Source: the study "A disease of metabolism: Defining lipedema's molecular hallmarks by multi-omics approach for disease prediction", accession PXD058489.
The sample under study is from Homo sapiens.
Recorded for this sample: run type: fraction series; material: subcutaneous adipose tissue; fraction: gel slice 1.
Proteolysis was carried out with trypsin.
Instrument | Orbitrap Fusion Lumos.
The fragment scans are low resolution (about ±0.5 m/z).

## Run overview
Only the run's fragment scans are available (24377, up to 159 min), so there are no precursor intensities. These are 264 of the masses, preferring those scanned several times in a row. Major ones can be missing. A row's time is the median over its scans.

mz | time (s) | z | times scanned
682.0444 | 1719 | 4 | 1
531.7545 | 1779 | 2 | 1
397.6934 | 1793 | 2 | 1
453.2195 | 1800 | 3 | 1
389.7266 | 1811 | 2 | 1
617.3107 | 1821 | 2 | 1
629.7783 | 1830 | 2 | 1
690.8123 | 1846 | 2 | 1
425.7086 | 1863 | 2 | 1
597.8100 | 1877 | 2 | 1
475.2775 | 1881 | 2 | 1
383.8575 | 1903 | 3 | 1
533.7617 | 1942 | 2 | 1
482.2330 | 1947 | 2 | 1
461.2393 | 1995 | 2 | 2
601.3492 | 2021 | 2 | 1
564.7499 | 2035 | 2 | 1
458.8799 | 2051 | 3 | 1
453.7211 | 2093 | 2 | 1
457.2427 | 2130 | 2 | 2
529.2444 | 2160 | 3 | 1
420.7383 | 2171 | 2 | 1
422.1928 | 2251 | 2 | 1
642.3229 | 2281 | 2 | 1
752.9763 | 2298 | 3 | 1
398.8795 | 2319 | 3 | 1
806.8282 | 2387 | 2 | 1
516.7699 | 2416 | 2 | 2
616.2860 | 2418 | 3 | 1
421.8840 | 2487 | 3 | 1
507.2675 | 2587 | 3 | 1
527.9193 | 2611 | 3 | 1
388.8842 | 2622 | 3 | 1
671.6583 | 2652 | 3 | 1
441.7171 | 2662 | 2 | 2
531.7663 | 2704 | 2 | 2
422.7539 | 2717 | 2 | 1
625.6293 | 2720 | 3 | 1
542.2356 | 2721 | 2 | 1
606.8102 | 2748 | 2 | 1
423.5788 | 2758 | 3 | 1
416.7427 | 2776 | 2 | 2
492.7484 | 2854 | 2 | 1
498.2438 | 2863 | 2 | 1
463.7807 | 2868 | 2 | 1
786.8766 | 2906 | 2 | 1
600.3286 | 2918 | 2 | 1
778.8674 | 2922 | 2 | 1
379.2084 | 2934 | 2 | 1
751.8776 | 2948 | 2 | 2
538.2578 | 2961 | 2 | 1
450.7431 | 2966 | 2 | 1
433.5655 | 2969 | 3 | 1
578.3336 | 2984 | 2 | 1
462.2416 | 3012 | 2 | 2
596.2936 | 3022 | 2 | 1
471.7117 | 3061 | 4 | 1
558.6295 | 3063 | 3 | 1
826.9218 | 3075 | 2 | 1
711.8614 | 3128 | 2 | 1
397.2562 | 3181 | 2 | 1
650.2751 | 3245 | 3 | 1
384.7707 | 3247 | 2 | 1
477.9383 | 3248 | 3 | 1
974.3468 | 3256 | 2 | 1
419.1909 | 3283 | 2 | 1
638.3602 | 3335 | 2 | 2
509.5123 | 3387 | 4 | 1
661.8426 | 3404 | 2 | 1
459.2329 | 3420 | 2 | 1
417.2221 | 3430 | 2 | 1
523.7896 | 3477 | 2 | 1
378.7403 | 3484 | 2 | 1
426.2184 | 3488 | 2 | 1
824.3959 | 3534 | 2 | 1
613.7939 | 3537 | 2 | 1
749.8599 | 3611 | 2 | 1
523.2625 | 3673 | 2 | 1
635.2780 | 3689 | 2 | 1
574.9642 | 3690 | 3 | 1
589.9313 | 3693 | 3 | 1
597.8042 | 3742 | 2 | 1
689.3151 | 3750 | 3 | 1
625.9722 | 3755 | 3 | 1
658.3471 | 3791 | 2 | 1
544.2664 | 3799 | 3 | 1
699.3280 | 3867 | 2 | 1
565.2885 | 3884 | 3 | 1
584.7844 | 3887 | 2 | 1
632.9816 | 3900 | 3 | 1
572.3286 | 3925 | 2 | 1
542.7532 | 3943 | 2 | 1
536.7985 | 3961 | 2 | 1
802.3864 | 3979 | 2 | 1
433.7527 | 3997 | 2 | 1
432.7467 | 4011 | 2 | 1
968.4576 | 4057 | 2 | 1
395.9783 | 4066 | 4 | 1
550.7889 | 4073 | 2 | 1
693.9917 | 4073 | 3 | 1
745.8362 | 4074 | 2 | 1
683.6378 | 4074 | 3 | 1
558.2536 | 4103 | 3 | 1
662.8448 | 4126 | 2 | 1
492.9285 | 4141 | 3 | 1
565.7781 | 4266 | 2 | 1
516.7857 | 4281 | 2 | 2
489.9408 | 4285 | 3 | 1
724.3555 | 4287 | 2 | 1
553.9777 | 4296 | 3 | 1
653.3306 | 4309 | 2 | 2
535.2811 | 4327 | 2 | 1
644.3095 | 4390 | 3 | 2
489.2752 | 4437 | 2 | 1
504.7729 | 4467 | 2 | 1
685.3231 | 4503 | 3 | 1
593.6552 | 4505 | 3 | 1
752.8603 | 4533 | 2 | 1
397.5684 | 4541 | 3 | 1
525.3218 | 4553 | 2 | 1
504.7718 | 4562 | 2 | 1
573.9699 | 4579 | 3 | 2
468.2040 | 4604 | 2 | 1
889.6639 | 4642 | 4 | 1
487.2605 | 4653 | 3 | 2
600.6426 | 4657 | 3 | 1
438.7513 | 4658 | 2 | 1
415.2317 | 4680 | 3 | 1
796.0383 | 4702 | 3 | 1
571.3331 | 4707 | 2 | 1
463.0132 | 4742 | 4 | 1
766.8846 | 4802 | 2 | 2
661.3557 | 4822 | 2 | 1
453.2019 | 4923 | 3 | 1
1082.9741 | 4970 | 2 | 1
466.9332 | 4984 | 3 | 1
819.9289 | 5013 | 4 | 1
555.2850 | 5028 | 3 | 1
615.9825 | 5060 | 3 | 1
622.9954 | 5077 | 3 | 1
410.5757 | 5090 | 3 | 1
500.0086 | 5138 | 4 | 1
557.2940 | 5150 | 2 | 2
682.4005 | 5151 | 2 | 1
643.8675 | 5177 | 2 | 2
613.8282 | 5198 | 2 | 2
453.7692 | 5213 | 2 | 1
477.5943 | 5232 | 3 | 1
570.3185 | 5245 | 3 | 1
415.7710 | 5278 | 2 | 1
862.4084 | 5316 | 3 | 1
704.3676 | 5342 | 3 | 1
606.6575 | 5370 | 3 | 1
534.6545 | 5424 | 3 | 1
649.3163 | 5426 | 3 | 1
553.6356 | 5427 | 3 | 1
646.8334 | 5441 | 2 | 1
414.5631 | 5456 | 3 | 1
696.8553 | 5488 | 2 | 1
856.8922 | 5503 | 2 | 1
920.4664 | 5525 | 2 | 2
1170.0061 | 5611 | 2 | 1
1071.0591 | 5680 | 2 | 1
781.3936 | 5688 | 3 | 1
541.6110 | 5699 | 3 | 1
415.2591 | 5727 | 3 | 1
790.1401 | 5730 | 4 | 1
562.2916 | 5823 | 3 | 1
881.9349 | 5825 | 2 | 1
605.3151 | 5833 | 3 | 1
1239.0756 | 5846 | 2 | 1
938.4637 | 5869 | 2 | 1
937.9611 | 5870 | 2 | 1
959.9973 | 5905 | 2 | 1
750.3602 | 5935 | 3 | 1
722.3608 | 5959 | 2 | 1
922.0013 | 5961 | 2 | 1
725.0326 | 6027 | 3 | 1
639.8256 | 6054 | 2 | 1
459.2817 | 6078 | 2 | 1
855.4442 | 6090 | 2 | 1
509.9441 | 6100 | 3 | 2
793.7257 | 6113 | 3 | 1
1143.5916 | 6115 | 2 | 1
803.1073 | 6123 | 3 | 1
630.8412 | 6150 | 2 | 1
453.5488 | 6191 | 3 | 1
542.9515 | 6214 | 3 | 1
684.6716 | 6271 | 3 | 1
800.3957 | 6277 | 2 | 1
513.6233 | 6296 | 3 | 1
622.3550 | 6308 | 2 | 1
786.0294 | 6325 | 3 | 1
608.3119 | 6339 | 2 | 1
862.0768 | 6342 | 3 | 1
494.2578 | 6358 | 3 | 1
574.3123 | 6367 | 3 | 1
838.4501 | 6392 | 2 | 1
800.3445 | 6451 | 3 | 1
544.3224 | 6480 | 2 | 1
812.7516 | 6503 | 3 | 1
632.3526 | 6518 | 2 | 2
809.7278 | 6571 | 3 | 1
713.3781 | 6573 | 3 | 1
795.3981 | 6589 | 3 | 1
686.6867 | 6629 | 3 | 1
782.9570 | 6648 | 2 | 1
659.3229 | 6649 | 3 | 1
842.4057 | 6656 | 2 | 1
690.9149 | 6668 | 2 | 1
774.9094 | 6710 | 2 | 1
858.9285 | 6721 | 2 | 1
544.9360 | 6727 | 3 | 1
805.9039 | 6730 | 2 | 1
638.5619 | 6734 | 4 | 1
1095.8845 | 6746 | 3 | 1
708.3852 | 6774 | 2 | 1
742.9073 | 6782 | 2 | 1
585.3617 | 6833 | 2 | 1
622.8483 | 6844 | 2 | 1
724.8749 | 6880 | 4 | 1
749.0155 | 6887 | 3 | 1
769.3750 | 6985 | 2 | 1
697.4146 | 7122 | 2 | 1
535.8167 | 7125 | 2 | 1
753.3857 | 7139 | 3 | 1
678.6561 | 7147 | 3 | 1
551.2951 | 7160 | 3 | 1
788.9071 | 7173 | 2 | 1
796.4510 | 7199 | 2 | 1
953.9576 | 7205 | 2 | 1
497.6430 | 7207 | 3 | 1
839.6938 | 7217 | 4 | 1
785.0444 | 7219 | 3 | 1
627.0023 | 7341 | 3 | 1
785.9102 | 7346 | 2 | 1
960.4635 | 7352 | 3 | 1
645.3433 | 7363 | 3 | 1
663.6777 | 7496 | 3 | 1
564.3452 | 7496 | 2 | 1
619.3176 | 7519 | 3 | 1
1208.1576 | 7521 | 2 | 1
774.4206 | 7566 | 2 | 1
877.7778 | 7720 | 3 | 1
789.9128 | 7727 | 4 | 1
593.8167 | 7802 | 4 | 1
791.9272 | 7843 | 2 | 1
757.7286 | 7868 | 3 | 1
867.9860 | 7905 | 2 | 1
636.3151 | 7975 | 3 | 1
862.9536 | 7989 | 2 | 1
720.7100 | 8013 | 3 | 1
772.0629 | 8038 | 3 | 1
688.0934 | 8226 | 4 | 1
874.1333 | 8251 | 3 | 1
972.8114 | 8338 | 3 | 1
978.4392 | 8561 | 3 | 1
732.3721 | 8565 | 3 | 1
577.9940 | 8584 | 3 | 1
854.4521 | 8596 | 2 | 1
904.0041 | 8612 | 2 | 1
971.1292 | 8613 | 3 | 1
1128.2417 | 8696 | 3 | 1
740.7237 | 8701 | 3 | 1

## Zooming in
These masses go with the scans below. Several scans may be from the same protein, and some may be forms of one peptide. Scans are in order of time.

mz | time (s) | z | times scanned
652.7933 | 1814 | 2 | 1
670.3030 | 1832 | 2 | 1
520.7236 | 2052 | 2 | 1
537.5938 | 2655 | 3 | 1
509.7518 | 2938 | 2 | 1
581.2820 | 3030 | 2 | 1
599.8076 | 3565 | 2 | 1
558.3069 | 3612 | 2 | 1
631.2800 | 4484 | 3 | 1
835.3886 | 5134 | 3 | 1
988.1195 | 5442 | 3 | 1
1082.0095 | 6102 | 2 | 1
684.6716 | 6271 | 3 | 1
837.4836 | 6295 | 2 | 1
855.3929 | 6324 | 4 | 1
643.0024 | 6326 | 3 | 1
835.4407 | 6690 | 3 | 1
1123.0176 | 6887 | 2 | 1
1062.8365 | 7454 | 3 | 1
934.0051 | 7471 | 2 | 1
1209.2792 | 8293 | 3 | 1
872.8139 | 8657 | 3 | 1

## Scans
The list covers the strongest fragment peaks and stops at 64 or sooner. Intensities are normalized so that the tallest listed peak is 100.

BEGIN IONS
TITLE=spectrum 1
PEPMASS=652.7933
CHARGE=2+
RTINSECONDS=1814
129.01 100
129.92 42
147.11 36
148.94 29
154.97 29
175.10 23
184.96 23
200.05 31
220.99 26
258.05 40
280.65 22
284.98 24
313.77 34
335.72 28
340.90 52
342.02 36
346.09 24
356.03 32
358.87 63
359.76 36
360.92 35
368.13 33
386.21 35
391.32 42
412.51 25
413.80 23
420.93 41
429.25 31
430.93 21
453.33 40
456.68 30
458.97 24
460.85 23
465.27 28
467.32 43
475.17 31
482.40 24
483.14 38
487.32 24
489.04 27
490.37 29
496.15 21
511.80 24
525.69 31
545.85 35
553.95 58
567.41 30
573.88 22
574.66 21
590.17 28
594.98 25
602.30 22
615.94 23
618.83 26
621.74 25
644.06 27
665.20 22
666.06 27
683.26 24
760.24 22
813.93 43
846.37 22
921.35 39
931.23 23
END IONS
Fragment ions: {"y(1)": 147.11, "y(3)": 346.09, "b(4)": 368.13, "b(5)": 483.14, "b(7)": 683.26, "y(1)-H2O": 129.01, "y(4)-H2O": 475.17, "b(5)-H2O": 465.27, "b(7)-H2O": 665.20, "a(2)": 154.97, "parent-H2O++": 644.06}
Top hit: [-17.0265]-QAKGDAEEM[+15.9949]AQK [98%]

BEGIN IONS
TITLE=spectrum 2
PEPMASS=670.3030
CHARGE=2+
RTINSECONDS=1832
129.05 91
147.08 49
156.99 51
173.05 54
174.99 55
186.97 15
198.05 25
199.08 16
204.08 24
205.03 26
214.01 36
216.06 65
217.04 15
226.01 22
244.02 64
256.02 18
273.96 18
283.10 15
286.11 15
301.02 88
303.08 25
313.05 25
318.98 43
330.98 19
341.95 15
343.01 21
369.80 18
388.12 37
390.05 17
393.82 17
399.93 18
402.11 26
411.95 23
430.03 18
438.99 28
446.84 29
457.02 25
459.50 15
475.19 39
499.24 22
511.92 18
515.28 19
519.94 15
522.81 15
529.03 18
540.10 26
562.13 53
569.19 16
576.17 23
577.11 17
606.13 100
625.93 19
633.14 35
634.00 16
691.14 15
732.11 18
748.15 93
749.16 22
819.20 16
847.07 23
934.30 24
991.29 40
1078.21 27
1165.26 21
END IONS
Fragment ions: -
Top hit: none found

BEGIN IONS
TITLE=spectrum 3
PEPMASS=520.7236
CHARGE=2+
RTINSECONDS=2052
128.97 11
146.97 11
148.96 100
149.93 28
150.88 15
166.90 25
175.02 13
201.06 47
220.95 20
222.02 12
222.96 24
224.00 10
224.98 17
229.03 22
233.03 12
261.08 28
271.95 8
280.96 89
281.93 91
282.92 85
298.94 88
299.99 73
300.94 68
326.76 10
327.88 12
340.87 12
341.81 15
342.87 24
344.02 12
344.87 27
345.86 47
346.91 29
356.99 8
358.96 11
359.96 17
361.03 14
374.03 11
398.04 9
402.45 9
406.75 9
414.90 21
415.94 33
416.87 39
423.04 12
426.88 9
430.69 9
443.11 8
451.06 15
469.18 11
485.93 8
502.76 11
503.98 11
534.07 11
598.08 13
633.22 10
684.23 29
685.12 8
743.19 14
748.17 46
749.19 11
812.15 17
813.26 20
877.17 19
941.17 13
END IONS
Fragment ions: {"y(1)": 175.02, "y(3)": 451.06, "y(4)": 598.08, "y(6)": 812.15, "y(6)++": 406.75, "b(2)": 229.03, "b(4)": 443.11, "a(2)": 201.06}
Top hit: VEDVM[+15.9949]M[+15.9949]ER [90%]

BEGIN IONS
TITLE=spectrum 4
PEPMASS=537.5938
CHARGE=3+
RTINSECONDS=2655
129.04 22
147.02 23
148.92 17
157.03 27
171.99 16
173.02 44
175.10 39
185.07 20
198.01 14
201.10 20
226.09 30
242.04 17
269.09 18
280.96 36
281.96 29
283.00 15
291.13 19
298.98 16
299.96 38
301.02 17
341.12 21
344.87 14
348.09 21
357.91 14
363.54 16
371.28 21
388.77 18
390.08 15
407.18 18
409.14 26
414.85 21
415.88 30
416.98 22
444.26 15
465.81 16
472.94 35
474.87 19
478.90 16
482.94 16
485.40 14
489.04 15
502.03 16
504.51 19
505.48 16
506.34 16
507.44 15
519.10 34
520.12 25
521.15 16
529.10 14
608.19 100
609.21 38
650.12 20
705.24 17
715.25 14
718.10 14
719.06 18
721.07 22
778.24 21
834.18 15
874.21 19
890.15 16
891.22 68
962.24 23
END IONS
Fragment ions: {"y(1)": 147.02, "y(3)": 291.13, "y(4)": 348.09, "y(6)": 608.19, "b(3)": 390.08, "b(4)++": 269.09, "b(5)": 650.12, "b(7)": 778.24, "y(1)-H2O": 129.04, "b(4)-H2O": 519.10, "y(6) M+1": 609.21}
Top hit: KM[+15.9949]NM[+15.9949]LAGPQPYGGSK [99%]

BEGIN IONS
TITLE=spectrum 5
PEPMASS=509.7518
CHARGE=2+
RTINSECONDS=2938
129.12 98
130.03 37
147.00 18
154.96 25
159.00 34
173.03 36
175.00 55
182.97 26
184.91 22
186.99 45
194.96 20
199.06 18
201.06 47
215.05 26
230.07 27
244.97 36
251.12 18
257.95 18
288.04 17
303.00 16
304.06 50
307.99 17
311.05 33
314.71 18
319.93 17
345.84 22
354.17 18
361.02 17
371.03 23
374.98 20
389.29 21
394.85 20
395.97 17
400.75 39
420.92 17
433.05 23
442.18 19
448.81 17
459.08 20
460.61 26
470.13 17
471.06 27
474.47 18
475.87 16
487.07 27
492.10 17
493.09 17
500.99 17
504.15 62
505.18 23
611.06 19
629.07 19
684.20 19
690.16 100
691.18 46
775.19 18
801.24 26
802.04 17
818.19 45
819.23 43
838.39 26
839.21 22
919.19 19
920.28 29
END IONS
Fragment ions: {"y(1)": 175.00, "y(2)": 304.06, "y(3)": 433.05, "y(4)": 504.15, "y(5)": 690.16, "y(6)": 818.19, "y(7)": 919.19, "b(2)": 201.06, "y(6)-NH3": 801.24, "b(2)-H2O": 182.97, "b(3)-H2O": 311.05, "a(2)": 173.03, "immonium W": 159.00, "y(4) M+1": 505.18, "y(5) M+1": 691.18, "y(6)-NH3 M+1": 802.04}
Top hit: VTQWAEER [99%]

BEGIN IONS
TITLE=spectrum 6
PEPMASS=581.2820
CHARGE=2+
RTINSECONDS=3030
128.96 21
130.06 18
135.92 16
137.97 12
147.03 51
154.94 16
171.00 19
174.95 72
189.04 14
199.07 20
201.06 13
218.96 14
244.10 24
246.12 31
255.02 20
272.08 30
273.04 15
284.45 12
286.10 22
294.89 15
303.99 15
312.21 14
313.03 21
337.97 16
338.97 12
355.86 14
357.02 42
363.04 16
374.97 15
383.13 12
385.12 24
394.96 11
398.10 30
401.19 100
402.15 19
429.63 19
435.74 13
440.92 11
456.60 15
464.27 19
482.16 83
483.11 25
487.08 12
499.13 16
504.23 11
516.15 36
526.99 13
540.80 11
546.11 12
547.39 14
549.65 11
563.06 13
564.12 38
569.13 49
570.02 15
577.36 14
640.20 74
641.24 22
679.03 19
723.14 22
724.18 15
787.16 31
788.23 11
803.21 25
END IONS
Fragment ions: {"y(1)": 174.95, "y(2)": 272.08, "y(3)": 385.12, "y(4)": 482.16, "y(5)": 569.13, "y(6)": 640.20, "y(7)": 787.16, "y(8)++": 429.63, "b(3)": 303.99, "b(4)": 374.97, "y(2)-NH3": 255.02, "b(4)-H2O": 357.02, "y(4) M+1": 483.11, "y(5) M+1": 570.02, "y(6) M+1": 641.24, "y(7) M+1": 788.23}
Top hit: ESSAM[+15.9949]ASPLPR [99%]

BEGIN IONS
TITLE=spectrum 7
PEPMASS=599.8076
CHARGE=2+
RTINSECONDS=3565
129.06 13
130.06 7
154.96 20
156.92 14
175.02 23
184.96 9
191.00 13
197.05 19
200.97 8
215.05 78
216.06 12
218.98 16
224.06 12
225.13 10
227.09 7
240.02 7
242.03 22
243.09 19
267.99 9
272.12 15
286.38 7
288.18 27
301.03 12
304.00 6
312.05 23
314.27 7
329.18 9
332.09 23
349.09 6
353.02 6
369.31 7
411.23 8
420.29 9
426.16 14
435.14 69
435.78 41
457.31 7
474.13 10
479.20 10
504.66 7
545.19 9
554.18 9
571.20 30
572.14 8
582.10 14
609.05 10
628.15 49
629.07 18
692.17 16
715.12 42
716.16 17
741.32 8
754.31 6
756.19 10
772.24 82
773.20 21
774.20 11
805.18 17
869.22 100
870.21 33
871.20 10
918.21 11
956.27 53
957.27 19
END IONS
Fragment ions: {"y(1)": 175.02, "y(2)": 288.18, "y(4)": 474.13, "y(7)": 715.12, "y(8)": 772.24, "y(9)": 869.22, "y(9)++": 435.14, "y(10)": 956.27, "y(1)-H2O": 156.92, "y(5)-NH3": 554.18, "y(7)-H2O++": 349.09, "b(3)-H2O": 312.05, "a(2)": 215.05, "y(5) or b(6)": 571.20, "y(6) or b(7)": 628.15, "y(7) M+1": 716.16, "y(8) M+1": 773.20, "y(9) M+1": 870.21, "y(10) M+1": 957.27}
Top hit: EISPGSGPGEIR [99%]

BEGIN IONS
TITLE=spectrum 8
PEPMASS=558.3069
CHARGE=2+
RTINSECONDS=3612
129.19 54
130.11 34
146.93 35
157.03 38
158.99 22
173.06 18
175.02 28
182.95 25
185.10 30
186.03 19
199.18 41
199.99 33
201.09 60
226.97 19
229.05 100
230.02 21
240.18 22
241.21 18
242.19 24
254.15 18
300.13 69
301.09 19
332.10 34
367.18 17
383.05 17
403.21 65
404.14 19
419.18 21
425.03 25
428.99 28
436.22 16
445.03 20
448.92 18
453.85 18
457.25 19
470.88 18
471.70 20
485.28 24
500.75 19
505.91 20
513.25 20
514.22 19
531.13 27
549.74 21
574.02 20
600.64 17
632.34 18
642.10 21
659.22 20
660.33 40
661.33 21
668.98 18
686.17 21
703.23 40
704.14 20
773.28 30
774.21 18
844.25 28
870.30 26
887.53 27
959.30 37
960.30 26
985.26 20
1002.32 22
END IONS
Fragment ions: {"y(1)": 146.93, "y(3)": 332.10, "y(4)": 403.21, "y(6)": 703.23, "y(8)": 887.53, "y(9)": 1002.32, "b(2)": 229.05, "b(3)": 300.13, "a(2)": 201.09, "y(4) M+1": 404.14, "y(6) M+1": 704.14}
Top hit: IDALEK[+43.0058]AGQK [90%]

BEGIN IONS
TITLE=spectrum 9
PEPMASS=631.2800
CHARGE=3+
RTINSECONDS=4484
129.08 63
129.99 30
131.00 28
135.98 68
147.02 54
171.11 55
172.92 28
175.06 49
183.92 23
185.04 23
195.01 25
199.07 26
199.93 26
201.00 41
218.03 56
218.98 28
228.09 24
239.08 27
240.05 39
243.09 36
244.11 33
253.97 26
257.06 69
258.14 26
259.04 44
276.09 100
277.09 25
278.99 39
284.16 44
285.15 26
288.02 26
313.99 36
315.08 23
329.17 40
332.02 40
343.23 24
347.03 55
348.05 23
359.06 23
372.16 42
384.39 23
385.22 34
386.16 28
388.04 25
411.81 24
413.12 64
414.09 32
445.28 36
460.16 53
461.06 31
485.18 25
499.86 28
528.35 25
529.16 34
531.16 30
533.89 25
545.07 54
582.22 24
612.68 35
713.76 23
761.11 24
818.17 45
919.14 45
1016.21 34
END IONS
Fragment ions: {"y(1)": 175.06, "y(2)": 276.09, "y(5)": 545.07, "y(7)": 761.11, "y(8)": 818.17, "y(9)": 919.14, "y(9)++": 460.16, "y(10)": 1016.21, "b(3)-H2O": 388.04, "b(13)-H2O++": 713.76}
Top hit: EM[+15.9949]EEELVPTGSEPGDTR [99%]

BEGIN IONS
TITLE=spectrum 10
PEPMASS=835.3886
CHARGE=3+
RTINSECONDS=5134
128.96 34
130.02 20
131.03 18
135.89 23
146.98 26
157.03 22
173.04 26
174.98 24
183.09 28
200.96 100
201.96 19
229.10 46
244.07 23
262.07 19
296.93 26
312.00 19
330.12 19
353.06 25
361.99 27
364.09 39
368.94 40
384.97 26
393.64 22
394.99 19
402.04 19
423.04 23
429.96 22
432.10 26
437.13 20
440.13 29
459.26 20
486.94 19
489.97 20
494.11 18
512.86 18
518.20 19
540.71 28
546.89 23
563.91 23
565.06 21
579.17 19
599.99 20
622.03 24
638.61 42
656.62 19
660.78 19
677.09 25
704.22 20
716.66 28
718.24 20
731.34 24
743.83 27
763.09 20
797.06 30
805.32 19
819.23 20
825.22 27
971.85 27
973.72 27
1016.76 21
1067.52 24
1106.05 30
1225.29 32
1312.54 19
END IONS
Fragment ions: {"y(1)": 146.98, "y(2)": 262.07, "y(6)": 704.22, "y(7)": 805.32, "y(9)": 1067.52, "y(11)": 1225.29, "y(12)": 1312.54, "y(12)++": 656.62, "y(18)++": 973.72, "y(22)+++": 797.06, "b(2)": 229.10, "b(4)": 429.96, "y(1)-H2O": 128.96, "a(2)": 200.96, "a(4)": 402.04}
Top hit: DLNSQADSLM[+15.9949]TSSAFDTSQVKDK [99%]

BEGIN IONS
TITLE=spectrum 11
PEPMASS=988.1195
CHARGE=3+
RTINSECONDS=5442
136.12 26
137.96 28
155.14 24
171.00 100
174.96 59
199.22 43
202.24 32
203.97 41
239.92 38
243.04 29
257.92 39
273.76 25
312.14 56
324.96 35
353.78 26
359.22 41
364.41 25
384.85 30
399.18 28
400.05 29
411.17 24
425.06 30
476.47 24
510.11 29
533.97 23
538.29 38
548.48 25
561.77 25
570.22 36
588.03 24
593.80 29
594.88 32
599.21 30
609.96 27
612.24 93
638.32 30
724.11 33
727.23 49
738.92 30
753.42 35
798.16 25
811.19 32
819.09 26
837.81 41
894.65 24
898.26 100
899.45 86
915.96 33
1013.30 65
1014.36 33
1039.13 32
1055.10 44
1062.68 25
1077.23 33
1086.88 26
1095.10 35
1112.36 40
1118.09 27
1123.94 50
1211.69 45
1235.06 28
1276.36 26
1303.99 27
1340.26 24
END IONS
Fragment ions: {"y(1)": 174.96, "y(2)": 312.14, "y(4)": 538.29, "y(6)": 724.11, "y(7)": 811.19, "y(8)": 898.26, "y(9)": 1013.30, "y(10)": 1112.36, "y(11)": 1211.69, "b(2)": 199.22, "a(2)": 171.00, "y(3) or b(4)-H2O": 425.06, "y(9) M+1": 1014.36}
Top hit: VVEDDSSENSSESGSLEVVDSSGEIIHR [99%]

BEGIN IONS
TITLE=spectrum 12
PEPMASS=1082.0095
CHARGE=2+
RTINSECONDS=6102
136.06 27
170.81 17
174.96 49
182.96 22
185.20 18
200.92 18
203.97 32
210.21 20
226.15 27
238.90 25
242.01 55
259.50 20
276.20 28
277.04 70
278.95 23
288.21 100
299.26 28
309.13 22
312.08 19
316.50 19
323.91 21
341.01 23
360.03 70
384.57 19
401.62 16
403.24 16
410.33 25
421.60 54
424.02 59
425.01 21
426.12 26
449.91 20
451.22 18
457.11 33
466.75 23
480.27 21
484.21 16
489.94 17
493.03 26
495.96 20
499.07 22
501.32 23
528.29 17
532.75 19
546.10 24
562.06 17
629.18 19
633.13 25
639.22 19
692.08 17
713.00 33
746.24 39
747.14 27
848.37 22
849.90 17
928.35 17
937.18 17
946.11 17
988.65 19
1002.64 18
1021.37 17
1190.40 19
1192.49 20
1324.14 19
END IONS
Fragment ions: {"y(1)": 174.96, "y(2)": 288.21, "y(3)": 403.24, "y(5)": 633.13, "y(6)": 746.24, "b(2)": 277.04, "b(3)": 424.02, "a(4)": 493.03, "b(3) M+1": 425.01}
Top hit: M[+15.9949]EM[+15.9949]PSTPQQLQNLTEDIR [99%]

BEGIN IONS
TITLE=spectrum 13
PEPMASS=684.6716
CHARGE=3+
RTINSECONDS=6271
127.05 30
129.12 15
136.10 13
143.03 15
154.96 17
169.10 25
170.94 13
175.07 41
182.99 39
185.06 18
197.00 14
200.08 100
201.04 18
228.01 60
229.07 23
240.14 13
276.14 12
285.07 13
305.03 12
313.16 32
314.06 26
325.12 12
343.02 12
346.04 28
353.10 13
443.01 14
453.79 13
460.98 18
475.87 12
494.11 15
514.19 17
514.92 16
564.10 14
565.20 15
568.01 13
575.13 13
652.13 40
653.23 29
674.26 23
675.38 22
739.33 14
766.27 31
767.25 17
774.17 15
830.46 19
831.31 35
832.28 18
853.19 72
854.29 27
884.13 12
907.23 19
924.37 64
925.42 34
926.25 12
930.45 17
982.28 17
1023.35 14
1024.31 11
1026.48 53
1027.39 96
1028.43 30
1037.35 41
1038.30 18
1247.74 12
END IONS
Fragment ions: {"y(1)": 175.07, "y(3)++": 197.00, "y(4)": 494.11, "y(5)": 565.20, "y(6)": 652.13, "y(7)": 766.27, "y(8)": 853.19, "y(9)": 924.37, "y(10)": 1037.35, "b(2)": 228.01, "b(3)": 343.02, "b(16)++": 830.46, "y(2)-NH3": 305.03, "y(9)-H2O++": 453.79, "b(3)-H2O": 325.12, "b(18)-H2O++": 930.45, "a(2)": 200.08, "y(7) M+1": 767.25, "y(8) M+1": 854.29, "y(9) M+1": 925.42, "y(10) M+1": 1038.30}
Top hit: NIDSEEVGK[+43.0058]IASNSATAFR [90%]

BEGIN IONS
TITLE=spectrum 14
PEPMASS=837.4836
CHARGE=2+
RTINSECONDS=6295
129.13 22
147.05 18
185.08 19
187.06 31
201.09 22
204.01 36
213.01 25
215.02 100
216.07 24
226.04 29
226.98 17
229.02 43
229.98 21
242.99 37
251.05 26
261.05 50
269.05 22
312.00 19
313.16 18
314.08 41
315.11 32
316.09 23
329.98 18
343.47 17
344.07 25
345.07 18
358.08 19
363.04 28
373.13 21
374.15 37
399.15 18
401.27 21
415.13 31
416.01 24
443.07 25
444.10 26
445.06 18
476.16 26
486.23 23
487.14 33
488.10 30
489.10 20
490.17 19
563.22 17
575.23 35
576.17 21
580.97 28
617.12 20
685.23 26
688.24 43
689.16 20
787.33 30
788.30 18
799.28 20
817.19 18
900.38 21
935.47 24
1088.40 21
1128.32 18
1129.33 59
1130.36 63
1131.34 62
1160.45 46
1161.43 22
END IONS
Fragment ions: {"y(1)": 147.05, "y(2)": 204.01, "y(3)": 261.05, "y(4)": 374.15, "y(7)": 685.23, "y(9)": 935.47, "y(11)": 1160.45, "y(11)++": 580.97, "b(2)": 242.99, "b(3)": 358.08, "b(4)": 415.13, "b(10)": 1088.40, "a(2)": 215.02, "a(3)": 329.98, "a(5) or b(9)-H2O++": 486.23, "y(11) M+1": 1161.43}
Top hit: IEDGVPQHLVLVLGGK [99%]

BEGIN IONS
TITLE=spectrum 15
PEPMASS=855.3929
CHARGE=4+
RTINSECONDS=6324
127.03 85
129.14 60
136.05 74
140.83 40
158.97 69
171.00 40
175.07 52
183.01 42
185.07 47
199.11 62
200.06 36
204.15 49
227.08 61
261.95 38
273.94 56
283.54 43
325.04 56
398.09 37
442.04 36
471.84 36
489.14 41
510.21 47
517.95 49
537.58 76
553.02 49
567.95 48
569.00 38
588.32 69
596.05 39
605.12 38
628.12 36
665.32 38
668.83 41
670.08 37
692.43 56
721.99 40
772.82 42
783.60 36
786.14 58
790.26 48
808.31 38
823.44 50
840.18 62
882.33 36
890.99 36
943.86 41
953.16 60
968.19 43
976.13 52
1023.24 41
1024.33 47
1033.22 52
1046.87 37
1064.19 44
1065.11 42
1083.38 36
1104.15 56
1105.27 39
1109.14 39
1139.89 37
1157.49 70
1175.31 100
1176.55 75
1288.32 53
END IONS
Fragment ions: -
Top hit: unidentified

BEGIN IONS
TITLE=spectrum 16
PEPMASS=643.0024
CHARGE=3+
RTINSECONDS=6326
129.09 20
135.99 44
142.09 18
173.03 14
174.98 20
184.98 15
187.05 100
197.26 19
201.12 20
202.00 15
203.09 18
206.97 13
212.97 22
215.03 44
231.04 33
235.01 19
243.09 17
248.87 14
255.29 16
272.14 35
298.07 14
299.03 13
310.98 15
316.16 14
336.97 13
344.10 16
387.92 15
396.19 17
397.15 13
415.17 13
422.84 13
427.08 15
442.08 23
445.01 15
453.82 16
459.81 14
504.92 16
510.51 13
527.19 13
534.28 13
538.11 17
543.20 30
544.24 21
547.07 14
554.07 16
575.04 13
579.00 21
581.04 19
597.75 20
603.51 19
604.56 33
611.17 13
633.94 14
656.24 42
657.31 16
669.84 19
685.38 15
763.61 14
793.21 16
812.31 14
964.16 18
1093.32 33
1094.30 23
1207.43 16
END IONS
Fragment ions: {"y(1)": 174.98, "y(2)": 272.14, "y(4)": 442.08, "y(5)": 543.20, "y(6)": 656.24, "y(7)": 793.21, "y(10)": 1093.32, "y(10)++": 547.07, "y(12)++": 685.38, "y(16)+++": 604.56, "b(2)": 215.03, "b(3)": 316.16, "b(4)": 445.01, "b(9)++": 510.51, "b(3)-H2O": 298.07, "b(4)-H2O": 427.08, "a(2)": 187.05, "y(14)+++ or y(10)-H2O++": 538.11, "immonium Y": 135.99, "y(6) M+1": 657.31, "y(10) M+1": 1094.30}
Top hit: DVTELYLEGNHLTAVPR [99%]

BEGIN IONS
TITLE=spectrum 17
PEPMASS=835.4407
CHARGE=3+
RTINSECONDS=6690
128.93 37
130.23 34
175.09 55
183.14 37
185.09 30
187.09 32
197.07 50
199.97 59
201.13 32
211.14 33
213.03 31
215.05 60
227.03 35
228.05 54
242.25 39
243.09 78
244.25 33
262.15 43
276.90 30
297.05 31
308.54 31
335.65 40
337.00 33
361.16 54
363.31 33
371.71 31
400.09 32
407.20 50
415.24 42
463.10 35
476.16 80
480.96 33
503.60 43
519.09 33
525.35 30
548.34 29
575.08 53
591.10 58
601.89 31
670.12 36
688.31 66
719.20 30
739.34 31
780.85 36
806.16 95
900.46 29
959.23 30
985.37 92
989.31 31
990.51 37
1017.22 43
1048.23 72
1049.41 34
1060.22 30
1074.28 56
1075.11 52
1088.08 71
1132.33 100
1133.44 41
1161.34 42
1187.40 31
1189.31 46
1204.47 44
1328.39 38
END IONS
Against scan 14, this peptide measures about 830.35 Da heavier. The peaks in common include scan 14's b(2) and b(4). Shifted by that mass: that scan's y(4) to 1204.47 (y(11) here).
Fragment ions: {"y(1)": 175.09, "y(2)": 262.15, "y(3)": 361.16, "y(4)": 476.16, "y(5)": 591.10, "y(6)": 719.20, "y(7)": 806.16, "y(11)": 1204.47, "y(20)++": 1074.28, "b(2)": 243.09, "b(4)": 415.24, "b(7)": 739.34, "b(9)": 989.31, "a(2)": 215.05}
Top hit: IEDGVPQHLVLVLGGK[+43.0058]SQDDVSR [85%]

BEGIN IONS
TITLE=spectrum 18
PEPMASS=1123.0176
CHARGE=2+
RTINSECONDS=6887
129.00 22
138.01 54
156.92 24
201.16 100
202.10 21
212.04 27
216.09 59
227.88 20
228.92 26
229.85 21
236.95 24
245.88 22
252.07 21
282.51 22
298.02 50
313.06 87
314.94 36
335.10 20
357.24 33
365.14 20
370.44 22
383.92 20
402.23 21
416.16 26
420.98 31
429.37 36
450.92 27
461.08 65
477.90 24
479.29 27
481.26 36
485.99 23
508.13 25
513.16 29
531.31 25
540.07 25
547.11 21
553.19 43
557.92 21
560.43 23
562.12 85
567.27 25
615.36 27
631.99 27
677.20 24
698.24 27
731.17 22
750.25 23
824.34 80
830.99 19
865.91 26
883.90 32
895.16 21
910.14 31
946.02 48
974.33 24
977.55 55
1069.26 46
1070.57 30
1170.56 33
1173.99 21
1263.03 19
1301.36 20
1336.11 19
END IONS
Fragment ions: {"y(2)": 245.88, "y(4)": 461.08, "y(5)": 562.12, "y(6)": 677.20, "y(7)": 824.34, "y(8)": 895.16, "y(10)": 1069.26, "y(11)": 1170.56, "y(12)": 1301.36, "b(2)": 228.92, "b(5)": 557.92, "b(8)": 830.99, "y(1)-H2O": 129.00, "y(2)-H2O": 227.88, "b(5)-H2O": 540.07, "a(2)": 201.16, "a(3)": 314.94}
Top hit: DLNSQADSLMTSSAFDTSQVK [99%]

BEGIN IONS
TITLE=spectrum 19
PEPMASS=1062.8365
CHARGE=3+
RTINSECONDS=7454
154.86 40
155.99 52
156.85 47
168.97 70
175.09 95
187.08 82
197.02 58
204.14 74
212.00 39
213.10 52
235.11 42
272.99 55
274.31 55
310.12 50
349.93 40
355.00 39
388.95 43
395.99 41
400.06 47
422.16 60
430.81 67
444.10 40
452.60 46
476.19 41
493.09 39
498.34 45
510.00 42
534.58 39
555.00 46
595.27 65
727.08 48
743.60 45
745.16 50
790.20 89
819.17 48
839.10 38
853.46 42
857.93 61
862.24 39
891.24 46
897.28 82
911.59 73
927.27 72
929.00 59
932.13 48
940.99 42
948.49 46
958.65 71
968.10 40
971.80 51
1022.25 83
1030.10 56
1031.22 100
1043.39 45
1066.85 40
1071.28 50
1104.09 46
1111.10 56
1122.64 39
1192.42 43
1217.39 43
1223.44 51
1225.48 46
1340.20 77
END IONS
Fragment ions: {"y(3)": 388.95, "y(4)": 476.19, "y(7)": 819.17, "y(9)": 1111.10, "y(10)": 1225.48, "y(11)": 1340.20, "y(17)++": 940.99}
Top hit: DNLGGNSQTSM[+15.9949]IATISPAADNYEETLSTLR picked at isotope +1 [90%]

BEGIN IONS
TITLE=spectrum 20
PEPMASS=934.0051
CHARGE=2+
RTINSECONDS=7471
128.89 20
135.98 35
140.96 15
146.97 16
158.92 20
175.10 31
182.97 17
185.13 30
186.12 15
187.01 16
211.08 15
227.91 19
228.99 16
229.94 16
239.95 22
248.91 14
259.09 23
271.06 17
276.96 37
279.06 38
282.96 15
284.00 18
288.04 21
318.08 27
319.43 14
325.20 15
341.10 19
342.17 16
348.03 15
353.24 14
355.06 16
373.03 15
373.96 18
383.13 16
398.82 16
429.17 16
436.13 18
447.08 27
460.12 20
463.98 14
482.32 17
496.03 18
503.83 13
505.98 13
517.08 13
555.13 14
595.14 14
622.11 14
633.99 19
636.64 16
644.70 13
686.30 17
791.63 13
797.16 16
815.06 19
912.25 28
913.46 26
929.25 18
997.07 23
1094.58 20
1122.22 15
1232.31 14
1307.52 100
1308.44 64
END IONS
Fragment ions: {"y(1)": 175.10, "y(2)": 288.04, "y(6)": 686.30, "y(8)": 912.25, "y(12)": 1307.52, "b(3)": 318.08, "b(4)": 447.08, "y(2)-NH3": 271.06, "b(4)-H2O": 429.17, "y(12) M+1": 1308.44}
Top hit: GLM[+15.9949]EIPANLPEGIVEIR [99%]

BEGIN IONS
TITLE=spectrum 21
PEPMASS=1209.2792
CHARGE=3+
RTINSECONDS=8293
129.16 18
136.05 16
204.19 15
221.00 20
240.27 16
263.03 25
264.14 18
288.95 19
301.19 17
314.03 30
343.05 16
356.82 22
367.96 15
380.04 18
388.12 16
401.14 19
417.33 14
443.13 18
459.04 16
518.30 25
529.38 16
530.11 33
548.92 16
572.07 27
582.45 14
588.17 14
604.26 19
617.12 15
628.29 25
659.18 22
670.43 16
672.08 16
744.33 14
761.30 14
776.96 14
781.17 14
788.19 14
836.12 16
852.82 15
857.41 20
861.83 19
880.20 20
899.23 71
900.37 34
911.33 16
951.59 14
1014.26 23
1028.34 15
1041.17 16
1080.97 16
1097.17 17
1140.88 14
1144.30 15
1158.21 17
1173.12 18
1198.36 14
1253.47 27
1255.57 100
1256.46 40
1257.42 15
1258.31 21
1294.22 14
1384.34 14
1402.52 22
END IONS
Fragment ions: -
Top hit: unidentified

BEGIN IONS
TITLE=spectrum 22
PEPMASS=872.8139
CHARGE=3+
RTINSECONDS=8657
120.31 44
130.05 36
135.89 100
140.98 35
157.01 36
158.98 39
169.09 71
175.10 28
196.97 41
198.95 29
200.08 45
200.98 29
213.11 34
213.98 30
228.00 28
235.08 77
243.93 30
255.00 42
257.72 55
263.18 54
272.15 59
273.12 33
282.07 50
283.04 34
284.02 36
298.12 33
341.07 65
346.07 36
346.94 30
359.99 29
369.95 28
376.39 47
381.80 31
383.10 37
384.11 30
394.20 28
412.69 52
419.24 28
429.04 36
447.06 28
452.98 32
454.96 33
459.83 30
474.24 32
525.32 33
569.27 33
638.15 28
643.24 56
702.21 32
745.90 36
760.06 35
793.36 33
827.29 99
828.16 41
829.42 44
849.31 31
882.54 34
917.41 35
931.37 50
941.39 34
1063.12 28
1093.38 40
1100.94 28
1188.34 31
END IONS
Fragment ions: {"y(1)": 175.10, "y(22)+++": 793.36, "b(3)++": 198.95, "b(8)": 931.37, "b(12)++": 638.15}
Top hit: [-17.0265]-QKRTALHLASANGNSEVVQLLLDR [45%]

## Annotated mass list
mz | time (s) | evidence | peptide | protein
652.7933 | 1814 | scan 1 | [-17.0265]-QAKGDAEEM[+15.9949]AQK | EPB41L2
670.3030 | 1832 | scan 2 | not assigned | -
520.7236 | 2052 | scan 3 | VEDVM[+15.9949]M[+15.9949]ER | LAMB1
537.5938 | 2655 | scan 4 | KM[+15.9949]NM[+15.9949]LAGPQPYGGSK | TNKS1BP1
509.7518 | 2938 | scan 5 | VTQWAEER | KIF13A
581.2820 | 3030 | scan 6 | ESSAM[+15.9949]ASPLPR | TNKS1BP1
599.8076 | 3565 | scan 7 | EISPGSGPGEIR | EPB41L2
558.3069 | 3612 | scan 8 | IDALEK[+43.0058]AGQK | SPTAN1
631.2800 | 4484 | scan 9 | EM[+15.9949]EEELVPTGSEPGDTR | TNKS1BP1
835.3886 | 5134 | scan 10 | DLNSQADSLM[+15.9949]TSSAFDTSQVKDK | SPTAN1
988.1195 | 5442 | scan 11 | VVEDDSSENSSESGSLEVVDSSGEIIHR | KIF13A
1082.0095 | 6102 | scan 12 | M[+15.9949]EM[+15.9949]PSTPQQLQNLTEDIR | LAMB1
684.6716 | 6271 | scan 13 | NIDSEEVGK[+43.0058]IASNSATAFR | COL6A3
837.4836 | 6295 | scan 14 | IEDGVPQHLVLVLGGK | COL6A3
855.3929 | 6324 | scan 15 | not assigned | -
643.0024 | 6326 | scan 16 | DVTELYLEGNHLTAVPR | SLIT3
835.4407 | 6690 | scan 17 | IEDGVPQHLVLVLGGK[+43.0058]SQDDVSR | COL6A3
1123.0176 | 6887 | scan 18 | DLNSQADSLMTSSAFDTSQVK | SPTAN1
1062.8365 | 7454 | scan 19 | DNLGGNSQTSM[+15.9949]IATISPAADNYEETLSTLR picked at isotope +1 | KIF13A
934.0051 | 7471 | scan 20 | GLM[+15.9949]EIPANLPEGIVEIR | SLIT3
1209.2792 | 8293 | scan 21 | not assigned | -
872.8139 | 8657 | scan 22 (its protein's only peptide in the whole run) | [-17.0265]-QKRTALHLASANGNSEVVQLLLDR (only a guess) | POTEB2 (or a close relative), if the peptide is right (rests on one peptide)

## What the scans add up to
- Scans 1 and 7: 2 peptides of Band 4.1-like protein 2 (EPB41L2, O43491). These scans cover residues 124-135 and 713-724 of its 1005 residues.
- Scans 3 and 12: 2 peptides of Laminin subunit beta-1 (LAMB1, P07942). These scans cover residues 1356-1363 and 1531-1548 of its 1786 residues.
- Scans 4, 6 and 9: 3 peptides of 182 kDa tankyrase-1-binding protein (TNKS1BP1, Q9C0C2). These scans cover residues 8-35 and 80-94 of its 1729 residues.
- Scans 5, 11 and 19: 3 peptides of Kinesin-like protein KIF13A (KIF13A, Q9H1H9). These scans cover residues 315-344, 660-667 and 838-865 of its 1805 residues.
- Scans 8, 10 and 18: 3 peptides of Spectrin alpha chain, non-erythrocytic 1 (SPTAN1, Q13813). These scans cover residues 628-637 and 1716-1738 of its 2472 residues.
- Scans 13, 14 and 17: 3 peptides of Collagen alpha-3(VI) chain (COL6A3, P12111). These scans cover residues 1536-1558 and 1780-1798 of its 3177 residues.
- Scans 16 and 20: 2 peptides of Slit homolog 3 protein (SLIT3, O75094). These scans cover residues 297-313 and 753-769 of its 1523 residues.